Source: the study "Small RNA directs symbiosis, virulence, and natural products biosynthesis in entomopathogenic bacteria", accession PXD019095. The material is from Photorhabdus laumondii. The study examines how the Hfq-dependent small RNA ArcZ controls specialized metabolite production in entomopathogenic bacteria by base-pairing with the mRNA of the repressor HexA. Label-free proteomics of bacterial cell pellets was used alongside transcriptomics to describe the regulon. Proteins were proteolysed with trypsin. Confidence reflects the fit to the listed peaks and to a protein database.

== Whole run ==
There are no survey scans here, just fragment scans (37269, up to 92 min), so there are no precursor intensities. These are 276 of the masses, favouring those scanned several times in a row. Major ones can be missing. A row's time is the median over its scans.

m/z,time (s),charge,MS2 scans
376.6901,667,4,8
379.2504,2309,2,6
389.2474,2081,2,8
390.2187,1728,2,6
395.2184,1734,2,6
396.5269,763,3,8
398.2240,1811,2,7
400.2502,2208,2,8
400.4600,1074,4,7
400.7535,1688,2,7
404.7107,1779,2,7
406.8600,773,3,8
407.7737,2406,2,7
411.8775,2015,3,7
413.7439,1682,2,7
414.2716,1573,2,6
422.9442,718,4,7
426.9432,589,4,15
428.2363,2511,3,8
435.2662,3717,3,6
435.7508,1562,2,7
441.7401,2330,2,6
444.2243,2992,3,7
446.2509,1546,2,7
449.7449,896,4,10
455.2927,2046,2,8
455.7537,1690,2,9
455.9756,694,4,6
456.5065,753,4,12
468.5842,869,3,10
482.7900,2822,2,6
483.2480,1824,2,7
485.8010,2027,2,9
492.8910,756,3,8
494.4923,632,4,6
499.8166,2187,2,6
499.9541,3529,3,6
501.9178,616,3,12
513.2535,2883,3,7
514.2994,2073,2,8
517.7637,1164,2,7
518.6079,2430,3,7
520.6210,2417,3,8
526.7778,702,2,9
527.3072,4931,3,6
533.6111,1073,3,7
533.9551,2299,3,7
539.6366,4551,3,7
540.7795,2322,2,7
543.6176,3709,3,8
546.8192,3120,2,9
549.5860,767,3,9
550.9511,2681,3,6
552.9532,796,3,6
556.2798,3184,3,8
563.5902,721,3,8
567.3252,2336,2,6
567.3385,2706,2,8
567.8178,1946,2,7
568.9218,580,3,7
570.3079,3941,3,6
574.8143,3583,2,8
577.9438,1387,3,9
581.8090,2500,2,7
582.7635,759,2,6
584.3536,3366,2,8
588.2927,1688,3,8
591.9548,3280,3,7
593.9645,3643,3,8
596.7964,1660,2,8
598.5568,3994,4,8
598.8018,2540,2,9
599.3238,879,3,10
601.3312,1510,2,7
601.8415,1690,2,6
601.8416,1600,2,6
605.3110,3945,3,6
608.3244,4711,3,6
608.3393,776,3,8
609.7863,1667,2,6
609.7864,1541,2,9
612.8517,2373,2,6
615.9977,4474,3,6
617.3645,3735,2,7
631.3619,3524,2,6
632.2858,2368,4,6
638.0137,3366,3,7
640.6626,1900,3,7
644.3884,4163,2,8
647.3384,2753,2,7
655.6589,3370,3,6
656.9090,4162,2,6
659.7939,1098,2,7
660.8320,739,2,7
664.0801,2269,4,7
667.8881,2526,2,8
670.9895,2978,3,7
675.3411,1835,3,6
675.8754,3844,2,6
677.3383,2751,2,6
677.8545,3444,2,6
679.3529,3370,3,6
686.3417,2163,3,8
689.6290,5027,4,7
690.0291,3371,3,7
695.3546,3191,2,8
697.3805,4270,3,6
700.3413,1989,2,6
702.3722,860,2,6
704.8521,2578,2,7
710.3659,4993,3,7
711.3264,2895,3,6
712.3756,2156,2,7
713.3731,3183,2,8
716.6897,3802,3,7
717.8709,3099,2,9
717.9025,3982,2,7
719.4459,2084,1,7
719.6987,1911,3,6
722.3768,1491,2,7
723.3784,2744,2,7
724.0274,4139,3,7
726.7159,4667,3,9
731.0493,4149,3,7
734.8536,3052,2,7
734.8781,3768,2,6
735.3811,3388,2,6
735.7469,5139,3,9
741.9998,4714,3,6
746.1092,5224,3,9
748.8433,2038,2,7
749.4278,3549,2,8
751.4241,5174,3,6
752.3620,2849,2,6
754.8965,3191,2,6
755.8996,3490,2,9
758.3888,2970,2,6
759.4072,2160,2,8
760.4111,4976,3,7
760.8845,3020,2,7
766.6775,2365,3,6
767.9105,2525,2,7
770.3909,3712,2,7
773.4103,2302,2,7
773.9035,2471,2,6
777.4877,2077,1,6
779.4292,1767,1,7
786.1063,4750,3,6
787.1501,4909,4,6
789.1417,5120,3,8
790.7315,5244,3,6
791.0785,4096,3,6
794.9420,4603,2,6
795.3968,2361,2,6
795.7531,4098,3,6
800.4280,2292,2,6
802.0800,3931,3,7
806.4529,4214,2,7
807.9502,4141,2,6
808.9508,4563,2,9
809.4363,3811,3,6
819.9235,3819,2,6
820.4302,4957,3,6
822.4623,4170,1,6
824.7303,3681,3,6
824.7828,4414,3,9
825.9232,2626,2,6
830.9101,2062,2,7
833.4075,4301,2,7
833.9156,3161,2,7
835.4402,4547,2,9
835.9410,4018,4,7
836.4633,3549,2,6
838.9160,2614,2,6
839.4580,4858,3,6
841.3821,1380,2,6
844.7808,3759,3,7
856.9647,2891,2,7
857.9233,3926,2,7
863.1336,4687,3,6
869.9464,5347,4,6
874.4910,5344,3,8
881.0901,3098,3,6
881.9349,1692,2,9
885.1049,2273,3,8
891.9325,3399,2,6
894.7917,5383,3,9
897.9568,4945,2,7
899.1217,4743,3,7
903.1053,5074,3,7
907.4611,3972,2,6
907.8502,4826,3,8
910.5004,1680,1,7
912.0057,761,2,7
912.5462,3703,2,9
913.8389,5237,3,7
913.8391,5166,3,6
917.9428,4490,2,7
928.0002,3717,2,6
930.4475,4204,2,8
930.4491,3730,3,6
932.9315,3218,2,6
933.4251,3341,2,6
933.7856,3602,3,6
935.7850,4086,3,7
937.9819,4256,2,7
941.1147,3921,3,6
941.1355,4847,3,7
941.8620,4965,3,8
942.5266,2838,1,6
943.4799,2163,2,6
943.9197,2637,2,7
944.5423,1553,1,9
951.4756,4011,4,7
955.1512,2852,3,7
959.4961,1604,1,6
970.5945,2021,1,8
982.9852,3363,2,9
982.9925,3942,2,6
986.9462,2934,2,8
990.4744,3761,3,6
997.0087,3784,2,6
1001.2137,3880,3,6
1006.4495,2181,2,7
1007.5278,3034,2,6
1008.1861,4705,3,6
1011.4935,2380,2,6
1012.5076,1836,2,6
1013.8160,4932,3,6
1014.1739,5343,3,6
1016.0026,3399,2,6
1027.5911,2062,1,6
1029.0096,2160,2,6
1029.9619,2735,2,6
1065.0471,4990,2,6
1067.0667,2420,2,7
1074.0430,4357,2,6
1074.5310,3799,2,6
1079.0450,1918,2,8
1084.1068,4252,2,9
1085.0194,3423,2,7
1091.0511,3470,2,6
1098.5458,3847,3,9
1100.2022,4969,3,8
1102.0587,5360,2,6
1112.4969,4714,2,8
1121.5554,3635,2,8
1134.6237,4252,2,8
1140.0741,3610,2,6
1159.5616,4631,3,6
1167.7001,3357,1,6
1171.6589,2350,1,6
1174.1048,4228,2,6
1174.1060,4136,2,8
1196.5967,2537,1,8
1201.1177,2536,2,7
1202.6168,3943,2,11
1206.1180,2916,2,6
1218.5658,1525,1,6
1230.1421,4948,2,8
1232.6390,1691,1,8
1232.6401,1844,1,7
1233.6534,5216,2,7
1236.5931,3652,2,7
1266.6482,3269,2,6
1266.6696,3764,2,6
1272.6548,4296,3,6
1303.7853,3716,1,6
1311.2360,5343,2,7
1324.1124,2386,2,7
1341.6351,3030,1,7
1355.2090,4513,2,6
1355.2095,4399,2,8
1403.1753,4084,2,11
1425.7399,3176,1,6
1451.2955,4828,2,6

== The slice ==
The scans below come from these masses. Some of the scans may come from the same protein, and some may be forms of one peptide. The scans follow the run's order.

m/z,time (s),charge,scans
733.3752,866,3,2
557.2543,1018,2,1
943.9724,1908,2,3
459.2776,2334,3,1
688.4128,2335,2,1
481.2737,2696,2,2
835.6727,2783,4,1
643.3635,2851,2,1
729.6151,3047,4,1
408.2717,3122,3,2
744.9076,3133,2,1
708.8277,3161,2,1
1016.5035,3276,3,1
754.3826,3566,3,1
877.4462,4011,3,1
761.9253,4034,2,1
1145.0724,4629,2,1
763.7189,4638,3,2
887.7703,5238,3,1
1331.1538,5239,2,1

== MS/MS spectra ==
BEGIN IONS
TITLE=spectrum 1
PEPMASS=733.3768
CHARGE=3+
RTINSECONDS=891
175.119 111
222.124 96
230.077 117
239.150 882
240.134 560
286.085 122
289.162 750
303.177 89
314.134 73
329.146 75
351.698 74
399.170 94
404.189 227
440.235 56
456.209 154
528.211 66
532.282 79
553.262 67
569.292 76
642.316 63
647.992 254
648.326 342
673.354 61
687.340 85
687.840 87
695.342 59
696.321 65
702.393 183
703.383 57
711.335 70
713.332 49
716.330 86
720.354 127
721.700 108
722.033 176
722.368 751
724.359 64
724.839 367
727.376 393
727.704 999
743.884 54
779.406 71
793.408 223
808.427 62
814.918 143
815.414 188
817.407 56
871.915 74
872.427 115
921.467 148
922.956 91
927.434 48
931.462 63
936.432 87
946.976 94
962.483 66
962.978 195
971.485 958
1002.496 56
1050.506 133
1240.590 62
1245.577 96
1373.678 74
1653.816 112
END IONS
Fragment ions: none
Suggested sequence: unassigned

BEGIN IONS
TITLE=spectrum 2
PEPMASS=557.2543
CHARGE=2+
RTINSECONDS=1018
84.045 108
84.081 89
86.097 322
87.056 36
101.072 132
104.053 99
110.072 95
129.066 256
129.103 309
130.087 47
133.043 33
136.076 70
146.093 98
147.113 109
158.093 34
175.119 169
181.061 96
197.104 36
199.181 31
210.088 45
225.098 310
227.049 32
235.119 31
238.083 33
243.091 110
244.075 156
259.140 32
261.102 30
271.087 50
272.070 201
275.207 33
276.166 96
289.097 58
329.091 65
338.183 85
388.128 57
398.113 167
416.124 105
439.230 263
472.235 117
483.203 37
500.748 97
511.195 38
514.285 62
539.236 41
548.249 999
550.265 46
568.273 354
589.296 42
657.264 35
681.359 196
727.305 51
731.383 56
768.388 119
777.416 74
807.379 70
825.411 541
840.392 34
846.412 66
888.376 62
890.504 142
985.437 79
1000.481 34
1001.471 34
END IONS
Fragment ions:
m/z 175.12: y1 +R
m/z 276.17: y2 +T
m/z 439.23: y3 +Y
m/z 568.27: y4 +E
m/z 681.36: y5 +L
m/z 768.39: y6 +S
m/z 825.41: y7 +G
m/z 985.44: y8 +C[+57.0215]
m/z 289.10: b2 +QC[+57.0215]
m/z 158.09: y1-NH3
m/z 259.14: y2-NH3
m/z 550.27: y4-H2O
m/z 271.09: b2-H2O
m/z 272.07: b2-NH3
m/z 329.09: b3-NH3
m/z 416.12: b4-NH3
m/z 657.26: b6-H2O
m/z 101.07: a1
m/z 261.10: a2
m/z 548.25: prec-H2O^2
m/z 84.05: immonium E-H2O
m/z 86.10: immonium L/I
m/z 133.04: immonium C(cam)
m/z 136.08: immonium Y
Suggested sequence: QC[+57.0215]GSLEYTR (very high, 99%)
Source protein: Octaprenyl diphosphate synthase (ispB, A0A6L9JTE2)

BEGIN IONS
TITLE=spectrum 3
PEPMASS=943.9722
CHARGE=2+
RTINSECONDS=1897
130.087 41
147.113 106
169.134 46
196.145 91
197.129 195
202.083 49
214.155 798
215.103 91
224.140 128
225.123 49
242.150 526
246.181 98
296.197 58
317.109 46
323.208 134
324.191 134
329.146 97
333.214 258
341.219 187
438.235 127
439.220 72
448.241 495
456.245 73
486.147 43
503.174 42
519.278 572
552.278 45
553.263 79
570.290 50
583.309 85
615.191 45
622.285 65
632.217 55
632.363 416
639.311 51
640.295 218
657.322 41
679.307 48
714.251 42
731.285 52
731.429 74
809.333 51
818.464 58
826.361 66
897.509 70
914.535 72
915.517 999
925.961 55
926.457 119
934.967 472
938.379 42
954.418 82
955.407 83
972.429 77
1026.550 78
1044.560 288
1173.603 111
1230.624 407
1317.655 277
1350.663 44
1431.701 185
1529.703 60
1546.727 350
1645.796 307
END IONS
Fragment ions: none
Suggested sequence: no peptide assigned

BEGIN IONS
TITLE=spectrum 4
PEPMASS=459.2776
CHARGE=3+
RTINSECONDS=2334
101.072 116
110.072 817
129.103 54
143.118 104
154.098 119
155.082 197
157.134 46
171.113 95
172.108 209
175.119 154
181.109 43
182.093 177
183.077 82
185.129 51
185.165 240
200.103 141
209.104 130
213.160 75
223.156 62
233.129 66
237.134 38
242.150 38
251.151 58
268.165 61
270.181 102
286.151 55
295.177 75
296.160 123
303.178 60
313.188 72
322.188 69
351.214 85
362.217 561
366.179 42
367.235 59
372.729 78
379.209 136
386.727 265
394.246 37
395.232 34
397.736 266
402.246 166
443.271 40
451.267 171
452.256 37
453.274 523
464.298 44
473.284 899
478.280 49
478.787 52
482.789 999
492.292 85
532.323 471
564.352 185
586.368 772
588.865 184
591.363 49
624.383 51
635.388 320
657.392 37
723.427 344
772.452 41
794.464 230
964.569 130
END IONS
Fragment ions:
m/z 175.12: y1 +R
m/z 303.18: y2 +Q
m/z 402.25: y3 +V
m/z 473.28: y4 +A
m/z 586.37: y5 +I
m/z 723.43: y6 +H
m/z 362.22: y6^2
m/z 794.46: y7 +A
m/z 397.74: y7^2
m/z 964.57: y9 +GL
m/z 482.79: y9^2
m/z 532.32: y10^2 +V
m/z 588.87: y11^2 +L
m/z 624.38: y12^2 +A
m/z 200.10: b2 +QA
m/z 313.19: b3 +L
m/z 286.15: y2-NH3
m/z 182.09: b2-H2O
m/z 183.08: b2-NH3
m/z 295.18: b3-H2O
m/z 296.16: b3-NH3
m/z 394.25: b4-H2O
m/z 395.23: b4-NH3
m/z 451.27: b5-H2O
m/z 564.35: b6-H2O
m/z 635.39: b7-H2O
m/z 772.45: b8-H2O
m/z 386.73: b8-H2O^2
m/z 443.27: b9-H2O^2
m/z 478.79: b10-H2O^2
m/z 101.07: a1
m/z 172.11: a2
m/z 453.27: prec-H2O^3
m/z 143.12: GL-CO internal
m/z 157.13: AL-CO internal
m/z 171.11: GL internal
m/z 181.11: AH-CO internal
m/z 185.13: AL internal
m/z 185.17: LV-CO internal
m/z 209.10: AH internal
m/z 213.16: LV internal
m/z 223.16: HI-CO internal
m/z 242.15: GLA internal
m/z 251.15: HI internal
m/z 270.18: LVG internal
m/z 322.19: LAH internal
m/z 379.21: GLAH internal
m/z 110.07: immonium H
Suggested sequence: QALVGLAHIAVQR (very high, 99%)
Source protein: Octaprenyl diphosphate synthase (ispB, A0A6L9JTE2)

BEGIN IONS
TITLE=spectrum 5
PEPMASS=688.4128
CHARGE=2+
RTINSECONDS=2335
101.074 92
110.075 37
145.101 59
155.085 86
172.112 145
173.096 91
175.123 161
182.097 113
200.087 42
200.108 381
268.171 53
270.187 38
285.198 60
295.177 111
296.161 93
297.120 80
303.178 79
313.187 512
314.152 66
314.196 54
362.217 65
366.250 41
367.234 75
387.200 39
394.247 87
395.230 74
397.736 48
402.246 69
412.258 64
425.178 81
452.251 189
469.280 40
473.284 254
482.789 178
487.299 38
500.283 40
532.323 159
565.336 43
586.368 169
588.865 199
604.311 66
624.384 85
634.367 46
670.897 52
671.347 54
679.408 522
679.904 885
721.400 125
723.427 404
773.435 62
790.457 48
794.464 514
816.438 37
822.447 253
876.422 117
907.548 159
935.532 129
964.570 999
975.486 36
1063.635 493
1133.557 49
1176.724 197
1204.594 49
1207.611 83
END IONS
Same neutral mass as scan 4, in a different charge state and at about the same time. Shared peaks include scan 4's y6^2, y7, y7^2, y9, y9^2, y10^2, y11^2 and y12^2.
Fragment ions:
m/z 303.18: y2 +QR
m/z 402.25: y3 +V
m/z 473.28: y4 +A
m/z 586.37: y5 +I
m/z 723.43: y6 +H
m/z 362.22: y6^2
m/z 794.46: y7 +A
m/z 397.74: y7^2
m/z 907.55: y8 +L
m/z 964.57: y9 +G
m/z 482.79: y9^2
m/z 1063.64: y10 +V
m/z 532.32: y10^2
m/z 1176.72: y11 +L
m/z 588.87: y11^2
m/z 624.38: y12^2 +A
m/z 313.19: b3 +QAL
m/z 412.26: b4 +V
m/z 469.28: b5 +G
m/z 790.46: b8 +LAH
m/z 295.18: b3-H2O
m/z 296.16: b3-NH3
m/z 394.25: b4-H2O
m/z 395.23: b4-NH3
m/z 452.25: b5-NH3
m/z 565.34: b6-NH3
m/z 773.44: b8-NH3
m/z 679.41: prec-H2O^2
m/z 679.90: prec-NH3^2
m/z 270.19: LVG internal
m/z 101.07: immonium Q
m/z 314.20: b3 13C
Suggested sequence: QALVGLAHIAVQR (very high, 99%)
Source protein: Octaprenyl diphosphate synthase (ispB, A0A6L9JTE2)

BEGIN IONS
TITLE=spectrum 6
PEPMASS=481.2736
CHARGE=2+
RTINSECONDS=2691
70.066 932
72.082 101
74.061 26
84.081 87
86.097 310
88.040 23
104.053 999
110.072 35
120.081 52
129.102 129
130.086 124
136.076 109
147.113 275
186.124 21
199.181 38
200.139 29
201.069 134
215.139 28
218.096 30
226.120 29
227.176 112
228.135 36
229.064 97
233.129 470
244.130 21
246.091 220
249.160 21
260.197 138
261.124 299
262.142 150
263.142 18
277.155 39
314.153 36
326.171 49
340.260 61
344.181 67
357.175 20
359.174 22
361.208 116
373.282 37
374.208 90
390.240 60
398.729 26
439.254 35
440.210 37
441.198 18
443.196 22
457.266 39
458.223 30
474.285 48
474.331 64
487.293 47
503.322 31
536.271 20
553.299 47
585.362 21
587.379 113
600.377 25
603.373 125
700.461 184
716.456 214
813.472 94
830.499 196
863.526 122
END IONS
Fragment ions:
m/z 147.11: y1 +K
m/z 260.20: y2 +I
m/z 373.28: y3 +I
m/z 474.33: y4 +T
m/z 603.37: y5 +E
m/z 716.46: y6 +L
m/z 830.50: y7 +N
m/z 246.09: b2 +MN
m/z 359.17: b3 +L
m/z 129.10: y1-H2O
m/z 130.09: y1-NH3
m/z 585.36: y5-H2O
m/z 813.47: y7-NH3
m/z 229.06: b2-NH3
m/z 218.10: a2
m/z 199.18: II-CO internal
m/z 200.14: NL-CO internal
m/z 215.14: TI internal
m/z 227.18: II internal
m/z 228.14: NL internal
m/z 326.17: LET-H2O internal
m/z 344.18: LET internal
m/z 357.18: NLE internal
m/z 457.27: LETI internal
m/z 458.22: NLET internal
m/z 74.06: immonium T
m/z 84.08: immonium K-NH3
m/z 86.10: immonium L/I
m/z 104.05: immonium M
Suggested sequence: MNLETIIK (very high, 99%)
Source protein: Octaprenyl diphosphate synthase (ispB, A0A6L9JTE2)

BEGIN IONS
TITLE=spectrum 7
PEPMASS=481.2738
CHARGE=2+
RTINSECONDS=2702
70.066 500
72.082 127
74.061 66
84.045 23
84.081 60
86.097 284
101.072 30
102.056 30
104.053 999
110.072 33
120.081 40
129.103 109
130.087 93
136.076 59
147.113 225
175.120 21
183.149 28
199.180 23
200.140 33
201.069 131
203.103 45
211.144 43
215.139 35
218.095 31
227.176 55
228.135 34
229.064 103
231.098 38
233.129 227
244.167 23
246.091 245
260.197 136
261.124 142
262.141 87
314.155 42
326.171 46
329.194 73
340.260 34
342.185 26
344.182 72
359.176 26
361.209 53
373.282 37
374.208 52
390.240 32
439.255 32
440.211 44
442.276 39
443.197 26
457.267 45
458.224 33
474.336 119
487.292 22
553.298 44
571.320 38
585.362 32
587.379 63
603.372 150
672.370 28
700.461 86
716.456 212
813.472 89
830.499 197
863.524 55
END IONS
The same precursor as scan 6 and at about the same time. Recurring here: scan 6's b2, b3, y1, y2, y3, y5, y6 and y7.
Fragment ions:
m/z 147.11: y1 +K
m/z 260.20: y2 +I
m/z 373.28: y3 +I
m/z 603.37: y5 +ET
m/z 716.46: y6 +L
m/z 830.50: y7 +N
m/z 246.09: b2 +MN
m/z 359.18: b3 +L
m/z 129.10: y1-H2O
m/z 130.09: y1-NH3
m/z 585.36: y5-H2O
m/z 813.47: y7-NH3
m/z 229.06: b2-NH3
m/z 218.10: a2
m/z 199.18: II-CO internal
m/z 200.14: NL-CO internal
m/z 203.10: ET-CO internal
m/z 215.14: TI internal
m/z 227.18: II internal
m/z 228.14: NL internal
m/z 231.10: ET internal
m/z 326.17: LET-H2O internal
m/z 344.18: LET internal
m/z 457.27: LETI internal
m/z 458.22: NLET internal
m/z 74.06: immonium T
m/z 84.05: immonium E-H2O
m/z 84.08: immonium K-NH3
m/z 86.10: immonium L/I
m/z 102.06: immonium E
m/z 104.05: immonium M
Suggested sequence: MNLETIIK (very high, 99%)
Source protein: Octaprenyl diphosphate synthase (ispB, A0A6L9JTE2)

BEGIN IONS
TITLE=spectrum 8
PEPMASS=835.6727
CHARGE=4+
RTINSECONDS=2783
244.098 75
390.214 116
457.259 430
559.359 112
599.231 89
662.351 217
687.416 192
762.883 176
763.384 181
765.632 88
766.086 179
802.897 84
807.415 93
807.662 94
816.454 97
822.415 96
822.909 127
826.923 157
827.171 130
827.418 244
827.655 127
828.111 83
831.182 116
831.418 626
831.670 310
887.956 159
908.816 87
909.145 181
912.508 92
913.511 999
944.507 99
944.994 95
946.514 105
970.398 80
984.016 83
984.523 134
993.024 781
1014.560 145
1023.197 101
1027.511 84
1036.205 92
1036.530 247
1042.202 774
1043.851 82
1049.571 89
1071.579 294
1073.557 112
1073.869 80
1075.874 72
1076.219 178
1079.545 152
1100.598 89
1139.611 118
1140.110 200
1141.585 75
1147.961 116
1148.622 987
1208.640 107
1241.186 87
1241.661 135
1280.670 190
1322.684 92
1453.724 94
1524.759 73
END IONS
Fragment ions:
m/z 559.36: y5
m/z 687.42: y6 +Q
m/z 816.45: y7 +E
m/z 913.51: y8 +P
m/z 457.26: y8^2
m/z 1014.56: y9 +T
m/z 1071.58: y10 +G
m/z 1208.64: y11 +H
m/z 1322.68: y12 +N
m/z 1453.72: y13 +M
m/z 1524.76: y14 +A
m/z 762.88: y14^2
m/z 831.42: y15^2 +H
m/z 887.96: y16^2 +L
m/z 944.51: y17^2 +L
m/z 993.02: y18^2 +P
m/z 662.35: y18^3
m/z 1049.57: y19^2 +L
m/z 1148.62: y21^2 +PT
m/z 766.09: y21^3
m/z 1241.19: y23^2 +GK
m/z 908.82: y25^3 +NE
m/z 946.51: y26^3 +L
m/z 1023.20: y28^3 +DD
m/z 1042.20: y29^3 +G
m/z 1075.87: y30^3 +T
m/z 822.42: y15-H2O^2
m/z 822.91: y15-NH3^2
m/z 984.02: y18-H2O^2
m/z 984.52: y18-NH3^2
m/z 1139.61: y21-H2O^2
m/z 1140.11: y21-NH3^2
m/z 599.23: b6-NH3
m/z 831.18: prec-H2O^4
m/z 244.10: NE internal
m/z 763.38: y14^2 13C
m/z 909.15: y25^3 13C
m/z 944.99: y17^2 13C
m/z 1076.22: y30^3 13C
Suggested sequence: NTGDDLNEGKPTLPLLHAMNHGTPEQSALIR (very high, 99%)
Source protein: Octaprenyl diphosphate synthase (ispB, A0A6L9JTE2)

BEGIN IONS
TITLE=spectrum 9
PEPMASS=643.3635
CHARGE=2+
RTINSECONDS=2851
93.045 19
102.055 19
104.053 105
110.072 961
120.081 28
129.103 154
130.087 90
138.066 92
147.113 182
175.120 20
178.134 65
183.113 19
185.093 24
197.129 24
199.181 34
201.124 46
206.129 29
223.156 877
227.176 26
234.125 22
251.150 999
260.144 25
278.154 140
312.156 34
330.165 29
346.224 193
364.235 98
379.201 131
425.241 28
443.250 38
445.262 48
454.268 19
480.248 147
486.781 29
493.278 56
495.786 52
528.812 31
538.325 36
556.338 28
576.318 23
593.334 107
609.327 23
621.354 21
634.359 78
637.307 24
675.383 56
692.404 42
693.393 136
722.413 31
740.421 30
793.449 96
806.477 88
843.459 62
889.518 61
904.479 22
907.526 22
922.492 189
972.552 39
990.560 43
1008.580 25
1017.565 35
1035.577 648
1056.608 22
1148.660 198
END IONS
Fragment ions:
m/z 147.11: y1 +K
m/z 278.15: y2 +M
m/z 379.20: y3 +T
m/z 480.25: y4 +T
m/z 593.33: y5 +L
m/z 692.40: y6 +V
m/z 793.45: y7 +T
m/z 922.49: y8 +E
m/z 1035.58: y9 +L
m/z 1148.66: y10 +L
m/z 251.15: b2 +HL
m/z 364.24: b3 +L
m/z 493.28: b4 +E
m/z 693.39: b6 +TV
m/z 806.48: b7 +L
m/z 907.53: b8 +T
m/z 454.27: b8^2
m/z 1008.58: b9 +T
m/z 129.10: y1-H2O
m/z 130.09: y1-NH3
m/z 260.14: y2-H2O
m/z 904.48: y8-H2O
m/z 1017.57: y9-H2O
m/z 346.22: b3-H2O
m/z 576.32: b5-H2O
m/z 675.38: b6-H2O
m/z 889.52: b8-H2O
m/z 445.26: b8-H2O^2
m/z 990.56: b9-H2O
m/z 495.79: b9-H2O^2
m/z 223.16: a2
m/z 634.36: prec-H2O^2
m/z 183.11: TV-H2O internal
m/z 199.18: LL-CO internal
m/z 201.12: TV internal
m/z 227.18: LL internal
m/z 312.16: ETV-H2O internal
m/z 330.17: ETV internal
m/z 443.25: LETV internal
m/z 102.06: immonium E
m/z 104.05: immonium M
m/z 110.07: immonium H
Suggested sequence: HLLETVLTTMK (very high, 99%)
Source protein: Octaprenyl diphosphate synthase (ispB, A0A6L9JTE2)

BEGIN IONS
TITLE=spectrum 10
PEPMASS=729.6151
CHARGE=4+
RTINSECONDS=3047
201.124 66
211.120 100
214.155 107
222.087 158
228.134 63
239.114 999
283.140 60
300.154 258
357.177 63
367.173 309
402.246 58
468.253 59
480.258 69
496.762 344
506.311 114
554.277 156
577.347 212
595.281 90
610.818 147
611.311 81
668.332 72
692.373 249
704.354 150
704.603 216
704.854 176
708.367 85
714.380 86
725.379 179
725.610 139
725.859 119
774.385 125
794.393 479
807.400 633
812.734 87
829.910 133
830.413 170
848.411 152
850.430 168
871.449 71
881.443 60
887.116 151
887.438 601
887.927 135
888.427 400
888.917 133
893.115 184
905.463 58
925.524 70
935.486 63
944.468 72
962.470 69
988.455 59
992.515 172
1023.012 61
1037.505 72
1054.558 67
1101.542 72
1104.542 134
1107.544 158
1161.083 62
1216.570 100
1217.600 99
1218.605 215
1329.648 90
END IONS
Fragment ions:
m/z 506.31: y4
m/z 577.35: y5 +A
m/z 692.37: y6 +D
m/z 807.40: y7 +D
m/z 935.49: y8 +K
m/z 468.25: y8^2
m/z 992.52: y9 +G
m/z 496.76: y9^2
m/z 1107.54: y10 +D
m/z 554.28: y10^2
m/z 610.82: y11^2 +I
m/z 668.33: y12^2 +D
m/z 888.43: y16^2
m/z 1023.01: y18^2 +IR
m/z 1104.54: y19^2 +Y
m/z 1161.08: y20^2 +I
m/z 774.39: y20^3
m/z 1218.61: y21^2 +D
m/z 812.73: y21^3
m/z 850.43: y22^3 +L
m/z 893.12: y23^3 +Q
m/z 704.35: y24^4 +H
m/z 239.11: b2 +TH
m/z 367.17: b3 +Q
m/z 480.26: b4 +L
m/z 595.28: b5 +D
m/z 708.37: b6 +I
m/z 848.41: b14^2
m/z 962.47: b16^2 +ID
m/z 211.12: a2
m/z 357.18: QLD internal
m/z 611.31: y11^2 13C
m/z 704.60: y24^4 13C
m/z 704.85: y24^4 13C2
m/z 888.92: y16^2 13C
Suggested sequence: THQLDIYIRPPMDDIDGKDDAFIAR (very high, 99%)
Source protein: Lipid A biosynthesis acyltransferase (lpxM, A0A6L9JKP7)

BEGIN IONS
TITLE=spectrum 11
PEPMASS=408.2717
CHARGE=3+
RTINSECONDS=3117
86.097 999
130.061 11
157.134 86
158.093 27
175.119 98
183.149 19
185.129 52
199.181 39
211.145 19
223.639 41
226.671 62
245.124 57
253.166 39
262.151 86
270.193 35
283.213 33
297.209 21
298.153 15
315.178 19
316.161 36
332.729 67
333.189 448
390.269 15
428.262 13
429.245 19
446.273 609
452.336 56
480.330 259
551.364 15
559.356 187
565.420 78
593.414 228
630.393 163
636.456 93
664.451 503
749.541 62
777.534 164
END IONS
Fragment ions:
m/z 175.12: y1 +R
m/z 262.15: y2 +S
m/z 333.19: y3 +A
m/z 446.27: y4 +L
m/z 223.64: y4^2
m/z 559.36: y5 +I
m/z 630.39: y6 +A
m/z 270.19: b2 +IR
m/z 480.33: b4 +PI
m/z 593.41: b5 +I
m/z 297.21: b5^2
m/z 664.45: b6 +A
m/z 332.73: b6^2
m/z 777.53: b7 +I
m/z 158.09: y1-NH3
m/z 245.12: y2-NH3
m/z 315.18: y3-H2O
m/z 316.16: y3-NH3
m/z 428.26: y4-H2O
m/z 429.25: y4-NH3
m/z 253.17: b2-NH3
m/z 452.34: a4
m/z 565.42: a5
m/z 636.46: a6
m/z 749.54: a7
m/z 157.13: IA-CO internal
m/z 183.15: PI-CO internal
m/z 185.13: IA internal
m/z 211.15: PI internal
m/z 86.10: immonium L/I
Suggested sequence: IRPIIAILASR (very high, 99%)
Source protein: Octaprenyl diphosphate synthase (ispB, A0A6L9JTE2)

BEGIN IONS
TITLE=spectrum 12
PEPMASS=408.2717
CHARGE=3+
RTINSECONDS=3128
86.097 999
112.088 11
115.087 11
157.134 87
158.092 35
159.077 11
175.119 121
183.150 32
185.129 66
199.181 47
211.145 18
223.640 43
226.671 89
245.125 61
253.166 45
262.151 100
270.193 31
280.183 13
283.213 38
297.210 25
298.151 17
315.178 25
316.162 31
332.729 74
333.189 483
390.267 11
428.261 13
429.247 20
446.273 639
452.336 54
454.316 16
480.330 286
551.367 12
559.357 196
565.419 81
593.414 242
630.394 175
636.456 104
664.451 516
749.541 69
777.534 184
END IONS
The same precursor as scan 11 and at about the same time. Shared peaks include scan 11's b7, y1, y2, y3, y4, y4^2, y5 and y6.
Fragment ions:
m/z 175.12: y1 +R
m/z 262.15: y2 +S
m/z 333.19: y3 +A
m/z 446.27: y4 +L
m/z 223.64: y4^2
m/z 559.36: y5 +I
m/z 280.18: y5^2
m/z 630.39: y6 +A
m/z 270.19: b2 +IR
m/z 480.33: b4 +PI
m/z 593.41: b5 +I
m/z 297.21: b5^2
m/z 664.45: b6 +A
m/z 332.73: b6^2
m/z 777.53: b7 +I
m/z 158.09: y1-NH3
m/z 245.13: y2-NH3
m/z 315.18: y3-H2O
m/z 316.16: y3-NH3
m/z 428.26: y4-H2O
m/z 429.25: y4-NH3
m/z 253.17: b2-NH3
m/z 452.34: a4
m/z 565.42: a5
m/z 636.46: a6
m/z 749.54: a7
m/z 157.13: IA-CO internal
m/z 159.08: AS internal
m/z 183.15: PI-CO internal
m/z 185.13: IA internal
m/z 211.15: PI internal
m/z 86.10: immonium L/I
m/z 112.09: immonium R-NH3
Suggested sequence: IRPIIAILASR (very high, 99%)
Source protein: Octaprenyl diphosphate synthase (ispB, A0A6L9JTE2)

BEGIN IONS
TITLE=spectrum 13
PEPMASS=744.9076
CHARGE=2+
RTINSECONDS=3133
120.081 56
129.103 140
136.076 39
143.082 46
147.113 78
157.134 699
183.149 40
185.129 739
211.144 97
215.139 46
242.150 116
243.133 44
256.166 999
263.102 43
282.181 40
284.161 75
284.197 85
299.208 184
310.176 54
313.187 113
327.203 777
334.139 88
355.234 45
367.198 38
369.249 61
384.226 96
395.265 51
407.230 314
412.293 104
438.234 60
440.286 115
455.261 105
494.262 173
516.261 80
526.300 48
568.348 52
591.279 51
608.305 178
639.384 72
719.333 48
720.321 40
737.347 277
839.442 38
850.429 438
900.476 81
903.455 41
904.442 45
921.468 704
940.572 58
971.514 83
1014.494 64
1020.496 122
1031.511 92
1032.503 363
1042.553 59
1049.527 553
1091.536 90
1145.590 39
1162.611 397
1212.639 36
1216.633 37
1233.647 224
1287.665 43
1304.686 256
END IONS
Fragment ions:
m/z 147.11: y1 +K
m/z 310.18: y2 +Y
m/z 407.23: y3 +P
m/z 494.26: y4 +S
m/z 608.31: y5 +N
m/z 737.35: y6 +E
m/z 850.43: y7 +L
m/z 921.47: y8 +A
m/z 1049.53: y9 +Q
m/z 1162.61: y10 +L
m/z 1233.65: y11 +A
m/z 1304.69: y12 +A
m/z 185.13: b2 +AI
m/z 256.17: b3 +A
m/z 327.20: b4 +A
m/z 440.29: b5 +L
m/z 568.35: b6 +Q
m/z 639.38: b7 +A
m/z 129.10: y1-H2O
m/z 591.28: y5-NH3
m/z 719.33: y6-H2O
m/z 720.32: y6-NH3
m/z 903.46: y8-H2O
m/z 904.44: y8-NH3
m/z 1031.51: y9-H2O
m/z 1032.50: y9-NH3
m/z 516.26: y9-H2O^2
m/z 1145.59: y10-NH3
m/z 1216.63: y11-NH3
m/z 1287.67: y12-NH3
m/z 157.13: a2
m/z 299.21: a4
m/z 412.29: a5
m/z 143.08: AA internal
m/z 215.14: LE-CO internal
m/z 242.15: LQ internal
m/z 243.13: LE internal
m/z 313.19: ALQ internal
m/z 369.25: IAAL internal
m/z 384.23: AALQ internal
m/z 136.08: immonium Y
Suggested sequence: AIAALQALENSPYK (very high, 99%)
Source protein: Octaprenyl diphosphate synthase (ispB, A0A6L9JTE2)

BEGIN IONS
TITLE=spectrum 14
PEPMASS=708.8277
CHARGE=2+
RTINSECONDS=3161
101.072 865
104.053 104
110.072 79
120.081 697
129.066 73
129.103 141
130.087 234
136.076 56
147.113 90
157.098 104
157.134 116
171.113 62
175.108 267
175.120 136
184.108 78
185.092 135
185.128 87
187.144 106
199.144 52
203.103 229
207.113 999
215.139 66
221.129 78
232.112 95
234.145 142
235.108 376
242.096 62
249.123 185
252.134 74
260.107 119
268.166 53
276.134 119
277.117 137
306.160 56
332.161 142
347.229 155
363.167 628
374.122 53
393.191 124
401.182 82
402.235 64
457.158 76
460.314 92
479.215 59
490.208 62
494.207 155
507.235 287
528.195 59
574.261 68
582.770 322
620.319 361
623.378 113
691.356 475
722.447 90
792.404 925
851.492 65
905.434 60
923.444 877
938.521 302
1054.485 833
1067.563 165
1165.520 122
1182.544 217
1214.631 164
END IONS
Fragment ions:
m/z 175.12: y1 +R
m/z 306.16: y2 +M
m/z 393.19: y3 +S
m/z 507.24: y4 +N
m/z 620.32: y5 +L
m/z 691.36: y6 +A
m/z 792.40: y7 +T
m/z 923.44: y8 +M
m/z 1054.49: y9 +M
m/z 1182.54: y10 +Q
m/z 235.11: b2 +SF
m/z 363.17: b3 +Q
m/z 494.21: b4 +M
m/z 490.21: y4-NH3
m/z 905.43: y8-H2O
m/z 1165.52: y10-NH3
m/z 582.77: y10-H2O^2
m/z 207.11: a2
m/z 157.13: AL-CO internal
m/z 185.13: AL internal
m/z 232.11: QM-CO internal
m/z 260.11: QM internal
m/z 276.13: FQ internal
m/z 101.07: immonium Q
m/z 104.05: immonium M
m/z 120.08: immonium F
Suggested sequence: SFQMMTALNSMR (very high, 99%)
Source protein: Octaprenyl diphosphate synthase (ispB, A0A6L9JTE2)

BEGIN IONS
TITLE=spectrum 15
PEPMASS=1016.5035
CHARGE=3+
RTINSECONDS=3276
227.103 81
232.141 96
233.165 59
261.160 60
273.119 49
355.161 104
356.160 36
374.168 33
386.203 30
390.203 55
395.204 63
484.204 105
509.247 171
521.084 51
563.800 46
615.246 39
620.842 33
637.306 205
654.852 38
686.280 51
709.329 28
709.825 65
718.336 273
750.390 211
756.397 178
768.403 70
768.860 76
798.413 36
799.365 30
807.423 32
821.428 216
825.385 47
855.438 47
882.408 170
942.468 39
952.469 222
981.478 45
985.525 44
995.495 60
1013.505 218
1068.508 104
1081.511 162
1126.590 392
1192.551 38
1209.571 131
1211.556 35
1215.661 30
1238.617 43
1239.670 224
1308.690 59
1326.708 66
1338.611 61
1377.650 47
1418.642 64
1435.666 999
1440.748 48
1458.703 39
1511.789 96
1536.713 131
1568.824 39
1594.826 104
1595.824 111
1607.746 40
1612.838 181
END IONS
Fragment ions:
m/z 232.14: y2 +GR
m/z 395.20: y3 +Y
m/z 509.25: y4 +N
m/z 637.31: y5 +Q
m/z 750.39: y6 +L
m/z 821.43: y7 +A
m/z 952.47: y8 +M
m/z 1081.51: y9 +E
m/z 1209.57: y10 +Q
m/z 1338.61: y11 +E
m/z 1435.67: y12 +P
m/z 718.34: y12^2
m/z 1536.71: y13 +T
m/z 768.86: y13^2
m/z 1607.75: y14 +A
m/z 261.16: b2 +LF
m/z 390.20: b3 +E
m/z 768.40: b7
m/z 855.44: b8 +S
m/z 942.47: b9 +S
m/z 1013.51: b10 +A
m/z 1126.59: b11 +I
m/z 563.80: b11^2
m/z 1239.67: b12 +L
m/z 1326.71: b13 +S
m/z 1440.75: b14 +N
m/z 1511.79: b15 +A
m/z 756.40: b15^2
m/z 1612.84: b16 +T
m/z 1192.55: y10-NH3
m/z 1418.64: y12-NH3
m/z 709.33: y12-H2O^2
m/z 709.83: y12-NH3^2
m/z 1458.70: y27-H2O^2
m/z 995.50: b10-H2O
m/z 1308.69: b13-H2O
m/z 654.85: b13-H2O^2
m/z 1594.83: b16-H2O
m/z 798.41: b16-NH3^2
m/z 233.17: a2
m/z 985.53: a10
m/z 227.10: PE internal
m/z 273.12: SNA internal
m/z 355.16: PEQ internal
m/z 374.17: SNAT internal
m/z 386.20: LSNA internal
m/z 484.20: PEQE internal
m/z 615.25: PEQEM internal
m/z 686.28: PEQEMA internal
m/z 356.16: PEQ internal 13C
m/z 1595.82: b16-H2O 13C
Suggested sequence: LFEVAAHSSAILSNATPEQEMALQNYGR (very high, 99%)
Source protein: Octaprenyl diphosphate synthase (ispB, A0A6L9JTE2)

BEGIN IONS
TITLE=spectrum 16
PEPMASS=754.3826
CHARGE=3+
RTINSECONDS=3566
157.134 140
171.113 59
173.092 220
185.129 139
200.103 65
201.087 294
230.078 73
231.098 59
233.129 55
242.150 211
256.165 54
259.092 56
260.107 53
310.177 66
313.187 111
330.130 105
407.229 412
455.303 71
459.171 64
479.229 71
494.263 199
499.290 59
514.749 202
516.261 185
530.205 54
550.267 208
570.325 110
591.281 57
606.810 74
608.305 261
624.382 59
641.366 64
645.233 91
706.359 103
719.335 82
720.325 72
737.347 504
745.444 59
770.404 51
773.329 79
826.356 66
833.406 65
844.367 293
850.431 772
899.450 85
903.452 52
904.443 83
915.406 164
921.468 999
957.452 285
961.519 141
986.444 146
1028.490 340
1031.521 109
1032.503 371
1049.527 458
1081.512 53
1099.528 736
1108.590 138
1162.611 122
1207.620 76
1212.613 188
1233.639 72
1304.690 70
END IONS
Relative to scan 13, this peptide measures about 772.33 Da heavier. The peaks in common include scan 13's y5, y6, y7, y8, y9, y10, y11 and y12. Shifted by that mass: scan 13's b2 to 957.45 (b9 here), b3 to 1028.49 (b10 here), b4 to 1099.53 (b11 here), b5 to 1212.61 (b12 here).
Fragment ions:
m/z 310.18: y2 +YK
m/z 407.23: y3 +P
m/z 494.26: y4 +S
m/z 608.31: y5 +N
m/z 737.35: y6 +E
m/z 850.43: y7 +L
m/z 921.47: y8 +A
m/z 1049.53: y9 +Q
m/z 1162.61: y10 +L
m/z 1233.64: y11 +A
m/z 1304.69: y12 +A
m/z 201.09: b2 +AE
m/z 330.13: b3 +E
m/z 459.17: b4 +E
m/z 530.21: b5 +A
m/z 645.23: b6 +D
m/z 773.33: b7 +K
m/z 844.37: b8 +A
m/z 957.45: b9 +I
m/z 479.23: b9^2
m/z 1028.49: b10 +A
m/z 514.75: b10^2
m/z 1099.53: b11 +A
m/z 550.27: b11^2
m/z 1212.61: b12 +L
m/z 606.81: b12^2
m/z 706.36: b14^2 +QA
m/z 591.28: y5-NH3
m/z 719.34: y6-H2O
m/z 720.33: y6-NH3
m/z 833.41: y7-NH3
m/z 903.45: y8-H2O
m/z 904.44: y8-NH3
m/z 1031.52: y9-H2O
m/z 1032.50: y9-NH3
m/z 516.26: y9-H2O^2
m/z 826.36: b8-H2O
m/z 1081.51: b11-H2O
m/z 173.09: a2
m/z 157.13: AI-CO internal
m/z 185.13: AI internal
m/z 200.10: QA internal
m/z 231.10: EE-CO internal
m/z 242.15: LQ internal
m/z 256.17: AIA internal
m/z 259.09: EE internal
m/z 313.19: ALQ internal
Suggested sequence: AEEEADKAIAALQALENSPYK (very high, 99%)
Source protein: Octaprenyl diphosphate synthase (ispB, A0A6L9JTE2)

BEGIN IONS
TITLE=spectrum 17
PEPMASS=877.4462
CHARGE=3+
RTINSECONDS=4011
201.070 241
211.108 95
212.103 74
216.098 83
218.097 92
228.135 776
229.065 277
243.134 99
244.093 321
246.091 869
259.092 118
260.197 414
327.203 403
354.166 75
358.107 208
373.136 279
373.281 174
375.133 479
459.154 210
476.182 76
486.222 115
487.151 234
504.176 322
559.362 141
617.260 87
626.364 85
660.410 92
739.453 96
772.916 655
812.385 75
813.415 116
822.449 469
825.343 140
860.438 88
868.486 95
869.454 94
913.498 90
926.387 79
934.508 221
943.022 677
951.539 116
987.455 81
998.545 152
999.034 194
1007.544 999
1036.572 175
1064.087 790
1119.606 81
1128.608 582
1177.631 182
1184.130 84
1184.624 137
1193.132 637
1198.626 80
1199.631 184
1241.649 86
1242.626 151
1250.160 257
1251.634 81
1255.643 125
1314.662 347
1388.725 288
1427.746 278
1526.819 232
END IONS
Fragment ions:
m/z 260.20: y2 +LK
m/z 373.28: y3 +I
m/z 559.36: y4 +W
m/z 660.41: y5 +T
m/z 951.54: y7 +QY
m/z 1177.63: y9 +PE
m/z 1388.73: y11 +PN
m/z 772.92: y12^2 +R
m/z 822.45: y13^2 +V
m/z 943.02: y15^2 +QL
m/z 1007.54: y16^2 +E
m/z 1064.09: y17^2 +L
m/z 1128.61: y18^2 +E
m/z 1193.13: y19^2 +E
m/z 1250.16: y20^2 +N
m/z 246.09: b2 +MN
m/z 375.13: b3 +E
m/z 504.18: b4 +E
m/z 617.26: b5 +L
m/z 987.46: b8 +EQL
m/z 1242.63: b10 +VR
m/z 934.51: y7-NH3
m/z 1526.82: y12-H2O
m/z 998.55: y16-H2O^2
m/z 999.03: y16-NH3^2
m/z 1119.61: y18-H2O^2
m/z 1184.13: y19-H2O^2
m/z 1184.62: y19-NH3^2
m/z 1241.65: y20-NH3^2
m/z 229.07: b2-NH3
m/z 358.11: b3-NH3
m/z 487.15: b4-NH3
m/z 218.10: a2
m/z 476.18: a4
m/z 212.10: PN internal
m/z 216.10: NE-CO internal
m/z 243.13: EL internal
m/z 244.09: NE internal
m/z 259.09: EE internal
m/z 373.14: NEE internal
m/z 486.22: NEEL internal
Suggested sequence: MNEELEQLVRPNPEQYTWILK (very high, 99%)
Source protein: Lipid A biosynthesis acyltransferase (lpxM, A0A6L9JKP7)
Probable co-eluting peptide: VQVIDYTDFVNLTVK, charge 2, m/z 877.47; its peaks: b2 228.14, b3 327.20, y9 1036.57, y10 1199.63, y11 1314.66, y12 1427.75

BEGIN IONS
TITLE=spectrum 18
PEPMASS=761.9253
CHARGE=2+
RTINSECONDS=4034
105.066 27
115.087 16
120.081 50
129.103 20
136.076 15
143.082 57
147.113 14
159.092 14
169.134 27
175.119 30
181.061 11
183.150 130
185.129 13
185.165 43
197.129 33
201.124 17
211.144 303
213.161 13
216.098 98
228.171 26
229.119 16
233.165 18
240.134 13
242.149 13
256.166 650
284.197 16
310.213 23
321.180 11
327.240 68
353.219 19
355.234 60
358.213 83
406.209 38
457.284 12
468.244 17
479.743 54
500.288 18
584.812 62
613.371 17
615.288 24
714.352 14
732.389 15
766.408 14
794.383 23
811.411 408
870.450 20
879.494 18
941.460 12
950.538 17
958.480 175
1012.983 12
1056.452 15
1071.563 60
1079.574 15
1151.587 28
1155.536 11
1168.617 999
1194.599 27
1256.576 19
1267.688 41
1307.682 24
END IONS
Fragment ions:
m/z 175.12: y1 +R
m/z 615.29: y4 +YNY
m/z 714.35: y5 +V
m/z 811.41: y6 +P
m/z 406.21: y6^2
m/z 958.48: y7 +F
m/z 479.74: y7^2
m/z 1071.56: y8 +L
m/z 1168.62: y9 +P
m/z 584.81: y9^2
m/z 1267.69: y10 +V
m/z 143.08: b2 +AA
m/z 256.17: b3 +I
m/z 355.23: b4 +V
m/z 794.38: y6-NH3
m/z 941.46: y7-NH3
m/z 1151.59: y9-NH3
m/z 115.09: a2
m/z 228.17: a3
m/z 327.24: a4
m/z 169.13: VP-CO internal
m/z 183.15: PL-CO internal
m/z 185.13: AI internal
m/z 185.17: IV-CO internal
m/z 197.13: VP internal
m/z 211.14: PL internal
m/z 213.16: IV internal
m/z 284.20: AIV internal
m/z 310.21: IVP internal
m/z 358.21: PLF internal
m/z 457.28: VPLF internal
m/z 120.08: immonium F
m/z 136.08: immonium Y
Suggested sequence: AAIVPLFPVYNYR (very high, 99%)
Source protein: Lipid A biosynthesis acyltransferase (lpxM, A0A6L9JKP7)
Probable co-eluting peptide: SQIDEALNALFSSK, charge 2, m/z 761.89; its peaks: y1 147.11, b2 216.10, y3 321.18, y4 468.24, y7 766.41, y8 879.49, y9 950.54, y10 1079.57, y11 1194.60, y12 1307.68

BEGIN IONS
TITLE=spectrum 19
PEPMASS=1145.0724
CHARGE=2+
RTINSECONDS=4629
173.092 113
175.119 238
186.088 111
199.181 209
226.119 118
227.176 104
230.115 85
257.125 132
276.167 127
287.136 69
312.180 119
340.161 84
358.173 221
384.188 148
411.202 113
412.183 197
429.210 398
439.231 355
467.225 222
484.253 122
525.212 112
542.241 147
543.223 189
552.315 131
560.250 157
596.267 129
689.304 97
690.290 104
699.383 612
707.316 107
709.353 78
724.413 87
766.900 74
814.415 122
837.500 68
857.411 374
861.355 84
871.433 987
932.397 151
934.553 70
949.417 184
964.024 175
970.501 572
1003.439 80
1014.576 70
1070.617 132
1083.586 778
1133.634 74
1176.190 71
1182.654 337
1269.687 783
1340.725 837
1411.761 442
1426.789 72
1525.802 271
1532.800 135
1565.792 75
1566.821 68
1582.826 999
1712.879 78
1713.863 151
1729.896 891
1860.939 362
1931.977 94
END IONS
Fragment ions:
m/z 175.12: y1 +R
m/z 276.17: y2 +T
m/z 439.23: y3 +Y
m/z 552.32: y4 +I
m/z 699.38: y5 +F
m/z 814.42: y6 +D
m/z 871.43: y7 +G
m/z 970.50: y8 +V
m/z 1083.59: y9 +L
m/z 1182.65: y10 +V
m/z 1269.69: y11 +S
m/z 1340.73: y12 +A
m/z 1411.76: y13 +A
m/z 1525.80: y14 +N
m/z 1582.83: y15 +G
m/z 1729.90: y16 +F
m/z 1860.94: y17 +M
m/z 1931.98: y18 +A
m/z 173.09: b2 +AT
m/z 358.17: b4 +AN
m/z 429.21: b5 +A
m/z 560.25: b6 +M
m/z 707.32: b7 +F
m/z 949.42: b10 +GNA
m/z 1565.79: y15-NH3
m/z 1712.88: y16-NH3
m/z 226.12: b3-H2O
m/z 340.16: b4-H2O
m/z 411.20: b5-H2O
m/z 412.18: b5-NH3
m/z 542.24: b6-H2O
m/z 543.22: b6-NH3
m/z 689.30: b7-H2O
m/z 690.29: b7-NH3
m/z 861.36: b9-NH3
m/z 932.40: b10-NH3
m/z 1003.44: b11-NH3
m/z 186.09: AN internal
m/z 230.12: AAS internal
m/z 257.13: ANA internal
m/z 287.14: TAN internal
m/z 1566.82: y15-NH3 13C
m/z 1713.86: y16-NH3 13C
Suggested sequence: ATANAMFGNAASVLVGDFIYTR (very high, 99%)
Source protein: Octaprenyl diphosphate synthase (ispB, A0A6L9JTE2)

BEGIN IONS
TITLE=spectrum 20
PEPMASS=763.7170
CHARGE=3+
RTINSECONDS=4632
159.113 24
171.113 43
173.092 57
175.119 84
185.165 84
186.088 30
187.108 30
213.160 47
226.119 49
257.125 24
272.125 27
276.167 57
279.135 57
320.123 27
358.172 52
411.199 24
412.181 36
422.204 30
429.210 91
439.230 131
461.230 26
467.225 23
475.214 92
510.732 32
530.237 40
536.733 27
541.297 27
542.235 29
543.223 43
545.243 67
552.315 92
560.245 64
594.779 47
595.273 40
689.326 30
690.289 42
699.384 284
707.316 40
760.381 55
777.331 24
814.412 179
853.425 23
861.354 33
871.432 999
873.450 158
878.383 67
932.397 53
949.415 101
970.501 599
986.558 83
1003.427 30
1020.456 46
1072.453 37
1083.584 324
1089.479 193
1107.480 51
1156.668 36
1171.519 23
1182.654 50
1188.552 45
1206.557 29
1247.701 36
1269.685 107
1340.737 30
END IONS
Same neutral mass as scan 19, at another charge and at about the same time. Recurring here: scan 19's y4, y5, y6, y7, y8, y9, y10 and y11.
Fragment ions:
m/z 175.12: y1 +R
m/z 276.17: y2 +T
m/z 439.23: y3 +Y
m/z 552.32: y4 +I
m/z 699.38: y5 +F
m/z 814.41: y6 +D
m/z 871.43: y7 +G
m/z 970.50: y8 +V
m/z 1083.58: y9 +L
m/z 1182.65: y10 +V
m/z 1269.69: y11 +S
m/z 173.09: b2 +AT
m/z 358.17: b4 +AN
m/z 429.21: b5 +A
m/z 560.25: b6 +M
m/z 707.32: b7 +F
m/z 878.38: b9 +GN
m/z 949.42: b10 +A
m/z 1020.46: b11 +A
m/z 1107.48: b12 +S
m/z 1206.56: b13 +V
m/z 422.20: y3-NH3
m/z 853.43: y7-H2O
m/z 226.12: b3-H2O
m/z 411.20: b5-H2O
m/z 412.18: b5-NH3
m/z 542.24: b6-H2O
m/z 543.22: b6-NH3
m/z 690.29: b7-NH3
m/z 861.35: b9-NH3
m/z 932.40: b10-NH3
m/z 1003.43: b11-NH3
m/z 1089.48: b12-H2O
m/z 1188.55: b13-H2O
m/z 159.11: SV-CO internal
m/z 185.17: VL-CO internal
m/z 186.09: AN internal
m/z 187.11: SV internal
m/z 213.16: VL internal
m/z 257.13: ANA internal
m/z 272.13: VGD internal
m/z 320.12: GDF internal
Suggested sequence: ATANAMFGNAASVLVGDFIYTR (very high, 99%)
Source protein: Octaprenyl diphosphate synthase (ispB, A0A6L9JTE2)

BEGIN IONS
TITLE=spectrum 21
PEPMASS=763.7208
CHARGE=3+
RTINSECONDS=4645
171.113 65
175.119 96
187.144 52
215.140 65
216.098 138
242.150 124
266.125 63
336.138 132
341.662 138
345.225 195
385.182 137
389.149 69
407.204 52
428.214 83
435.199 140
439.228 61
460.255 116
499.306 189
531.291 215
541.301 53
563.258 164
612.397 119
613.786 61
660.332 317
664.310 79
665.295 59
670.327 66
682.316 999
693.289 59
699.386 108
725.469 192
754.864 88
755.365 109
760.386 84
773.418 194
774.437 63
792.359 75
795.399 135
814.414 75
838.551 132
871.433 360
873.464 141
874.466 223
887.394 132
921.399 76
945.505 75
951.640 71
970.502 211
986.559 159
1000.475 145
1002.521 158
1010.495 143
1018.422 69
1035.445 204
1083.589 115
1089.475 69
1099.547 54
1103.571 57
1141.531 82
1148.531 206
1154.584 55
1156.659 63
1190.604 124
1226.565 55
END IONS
The same neutral mass as scan 19, at another charge and at about the same time. Shared peaks include that scan's y1, y3, y5, y6, y7, y8 and y9.
Fragment ions:
m/z 175.12: y1 +R
m/z 439.23: y3 +YT
m/z 699.39: y5 +FI
m/z 814.41: y6 +D
m/z 871.43: y7 +G
m/z 970.50: y8 +V
m/z 1083.59: y9 +L
m/z 1089.48: b12-H2O
Suggested sequence: ATANAMFGNAASVLVGDFIYTR (high, 90%)
Source protein: Octaprenyl diphosphate synthase (ispB, A0A6L9JTE2)

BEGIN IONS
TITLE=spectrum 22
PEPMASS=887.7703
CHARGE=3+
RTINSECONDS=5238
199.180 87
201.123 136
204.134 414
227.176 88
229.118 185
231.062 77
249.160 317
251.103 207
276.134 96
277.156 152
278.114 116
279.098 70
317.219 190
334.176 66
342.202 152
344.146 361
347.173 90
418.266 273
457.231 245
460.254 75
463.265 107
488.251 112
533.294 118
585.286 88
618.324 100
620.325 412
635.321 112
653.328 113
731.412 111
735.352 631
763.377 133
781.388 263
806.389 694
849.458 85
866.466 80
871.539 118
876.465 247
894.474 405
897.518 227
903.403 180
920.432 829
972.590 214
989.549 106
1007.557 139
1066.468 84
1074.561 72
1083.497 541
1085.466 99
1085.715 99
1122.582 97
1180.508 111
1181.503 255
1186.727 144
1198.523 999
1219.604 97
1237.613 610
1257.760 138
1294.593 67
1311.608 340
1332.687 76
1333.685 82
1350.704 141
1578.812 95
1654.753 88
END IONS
Fragment ions:
m/z 204.13: y2 +GK
m/z 317.22: y3 +L
m/z 418.27: y4 +T
m/z 533.29: y5 +D
m/z 620.33: y6 +S
m/z 735.35: y7 +D
m/z 806.39: y8 +A
m/z 920.43: y9 +N
m/z 1083.50: y10 +Y
m/z 1198.52: y11 +D
m/z 1311.61: y12 +L
m/z 1654.75: y15 +DDL
m/z 277.16: b2 +YL
m/z 334.18: b3 +G
m/z 653.33: b6 +TAF
m/z 781.39: b7 +Q
m/z 894.47: b8 +L
m/z 1007.56: b9 +I
m/z 1122.58: b10 +D
m/z 1237.61: b11 +D
m/z 1350.70: b12 +L
m/z 1578.81: b14 +LD
m/z 201.12: y4-NH3^2
m/z 903.40: y9-NH3
m/z 1066.47: y10-NH3
m/z 1180.51: y11-H2O
m/z 1181.50: y11-NH3
m/z 1294.59: y12-NH3
m/z 488.25: b5-H2O
m/z 635.32: b6-H2O
m/z 763.38: b7-H2O
m/z 876.47: b8-H2O
m/z 989.55: b9-H2O
m/z 1219.60: b11-H2O
m/z 1332.69: b12-H2O
m/z 249.16: a2
m/z 866.47: a8
m/z 199.18: LI-CO internal
m/z 227.18: LI internal
m/z 229.12: ID internal
m/z 231.06: DD internal
m/z 251.10: DY-CO internal
m/z 276.13: FQ internal
m/z 278.11: YN internal
m/z 279.10: DY internal
m/z 342.20: LID internal
m/z 344.15: IDD internal
m/z 347.17: AFQ internal
m/z 457.23: LIDD internal
m/z 460.25: AFQL internal
m/z 1333.69: b12-H2O 13C
Suggested sequence: YLGTAFQLIDDLLDYNADSDTLGK (very high, 99%)
Source protein: Octaprenyl diphosphate synthase (ispB, A0A6L9JTE2)

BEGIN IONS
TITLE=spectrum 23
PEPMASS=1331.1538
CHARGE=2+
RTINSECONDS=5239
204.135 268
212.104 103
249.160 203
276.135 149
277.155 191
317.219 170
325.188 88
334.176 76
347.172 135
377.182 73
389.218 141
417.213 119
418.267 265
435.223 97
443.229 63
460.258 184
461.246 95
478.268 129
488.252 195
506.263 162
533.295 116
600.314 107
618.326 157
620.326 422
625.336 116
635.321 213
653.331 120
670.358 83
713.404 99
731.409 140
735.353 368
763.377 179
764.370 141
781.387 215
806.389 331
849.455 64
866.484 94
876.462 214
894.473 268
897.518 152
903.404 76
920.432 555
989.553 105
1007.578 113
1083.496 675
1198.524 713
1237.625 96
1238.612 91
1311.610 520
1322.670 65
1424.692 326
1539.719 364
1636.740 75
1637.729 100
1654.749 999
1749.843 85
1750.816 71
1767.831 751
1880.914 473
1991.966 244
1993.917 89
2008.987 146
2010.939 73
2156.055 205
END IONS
The same neutral mass as scan 22, in a different charge state and at about the same time. The peaks in common include scan 22's y6, y7, y8, y9, y10, y11, y12 and y15.
Fragment ions:
m/z 204.14: y2 +GK
m/z 317.22: y3 +L
m/z 418.27: y4 +T
m/z 533.30: y5 +D
m/z 620.33: y6 +S
m/z 735.35: y7 +D
m/z 806.39: y8 +A
m/z 920.43: y9 +N
m/z 1083.50: y10 +Y
m/z 1198.52: y11 +D
m/z 1311.61: y12 +L
m/z 1424.69: y13 +L
m/z 1539.72: y14 +D
m/z 1654.75: y15 +D
m/z 1767.83: y16 +I
m/z 1880.91: y17 +L
m/z 2008.99: y18 +Q
m/z 2156.06: y19 +F
m/z 277.16: b2 +YL
m/z 334.18: b3 +G
m/z 435.22: b4 +T
m/z 506.26: b5 +A
m/z 653.33: b6 +F
m/z 781.39: b7 +Q
m/z 894.47: b8 +L
m/z 903.40: y9-NH3
m/z 1636.74: y15-H2O
m/z 1637.73: y15-NH3
m/z 1750.82: y16-NH3
m/z 417.21: b4-H2O
m/z 488.25: b5-H2O
m/z 635.32: b6-H2O
m/z 763.38: b7-H2O
m/z 876.46: b8-H2O
m/z 989.55: b9-H2O
m/z 249.16: a2
m/z 478.27: a5
m/z 625.34: a6
m/z 866.48: a8
m/z 276.14: FQ internal
m/z 347.17: AFQ internal
m/z 377.18: GTAF internal
m/z 389.22: FQL internal
m/z 460.26: AFQL internal
m/z 764.37: b7-H2O 13C
Suggested sequence: YLGTAFQLIDDLLDYNADSDTLGK (very high, 99%)
Source protein: Octaprenyl diphosphate synthase (ispB, A0A6L9JTE2)

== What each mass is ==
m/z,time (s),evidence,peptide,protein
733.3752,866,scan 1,not assigned,-
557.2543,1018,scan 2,QC[+57.0215]GSLEYTR,ispB
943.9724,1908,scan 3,not assigned,-
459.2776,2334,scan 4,QALVGLAHIAVQR,ispB
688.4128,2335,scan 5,QALVGLAHIAVQR,ispB
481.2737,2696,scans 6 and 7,MNLETIIK,ispB
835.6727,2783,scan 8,NTGDDLNEGKPTLPLLHAMNHGTPEQSALIR,ispB
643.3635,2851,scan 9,HLLETVLTTMK,ispB
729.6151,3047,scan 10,THQLDIYIRPPMDDIDGKDDAFIAR,lpxM
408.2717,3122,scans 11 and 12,IRPIIAILASR,ispB
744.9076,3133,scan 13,AIAALQALENSPYK,ispB
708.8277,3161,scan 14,SFQMMTALNSMR,ispB
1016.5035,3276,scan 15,LFEVAAHSSAILSNATPEQEMALQNYGR,ispB
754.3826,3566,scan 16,AEEEADKAIAALQALENSPYK,ispB
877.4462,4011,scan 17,MNEELEQLVRPNPEQYTWILK,lpxM
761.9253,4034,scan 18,AAIVPLFPVYNYR,lpxM
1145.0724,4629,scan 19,ATANAMFGNAASVLVGDFIYTR,ispB
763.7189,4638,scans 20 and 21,ATANAMFGNAASVLVGDFIYTR,ispB
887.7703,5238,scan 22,YLGTAFQLIDDLLDYNADSDTLGK,ispB
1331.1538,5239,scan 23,YLGTAFQLIDDLLDYNADSDTLGK,ispB

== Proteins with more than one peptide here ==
- Scans 2, 4, 5, 6, 7, 8, 9, 11, 12, 13, 14, 15, 16, 19, 20, 21, 22 and 23: 12 peptides of Octaprenyl diphosphate synthase (ispB, A0A6L9JTE2). These scans cover residues 1-8, 47-57, 97-130, 174-256, 266-285 and 288-321 of its 323 residues.
- Scans 10, 17 and 18: 3 peptides of Lipid A biosynthesis acyltransferase (lpxM, A0A6L9JKP7). These scans cover residues 245-282 and 284-304 of its 322 residues.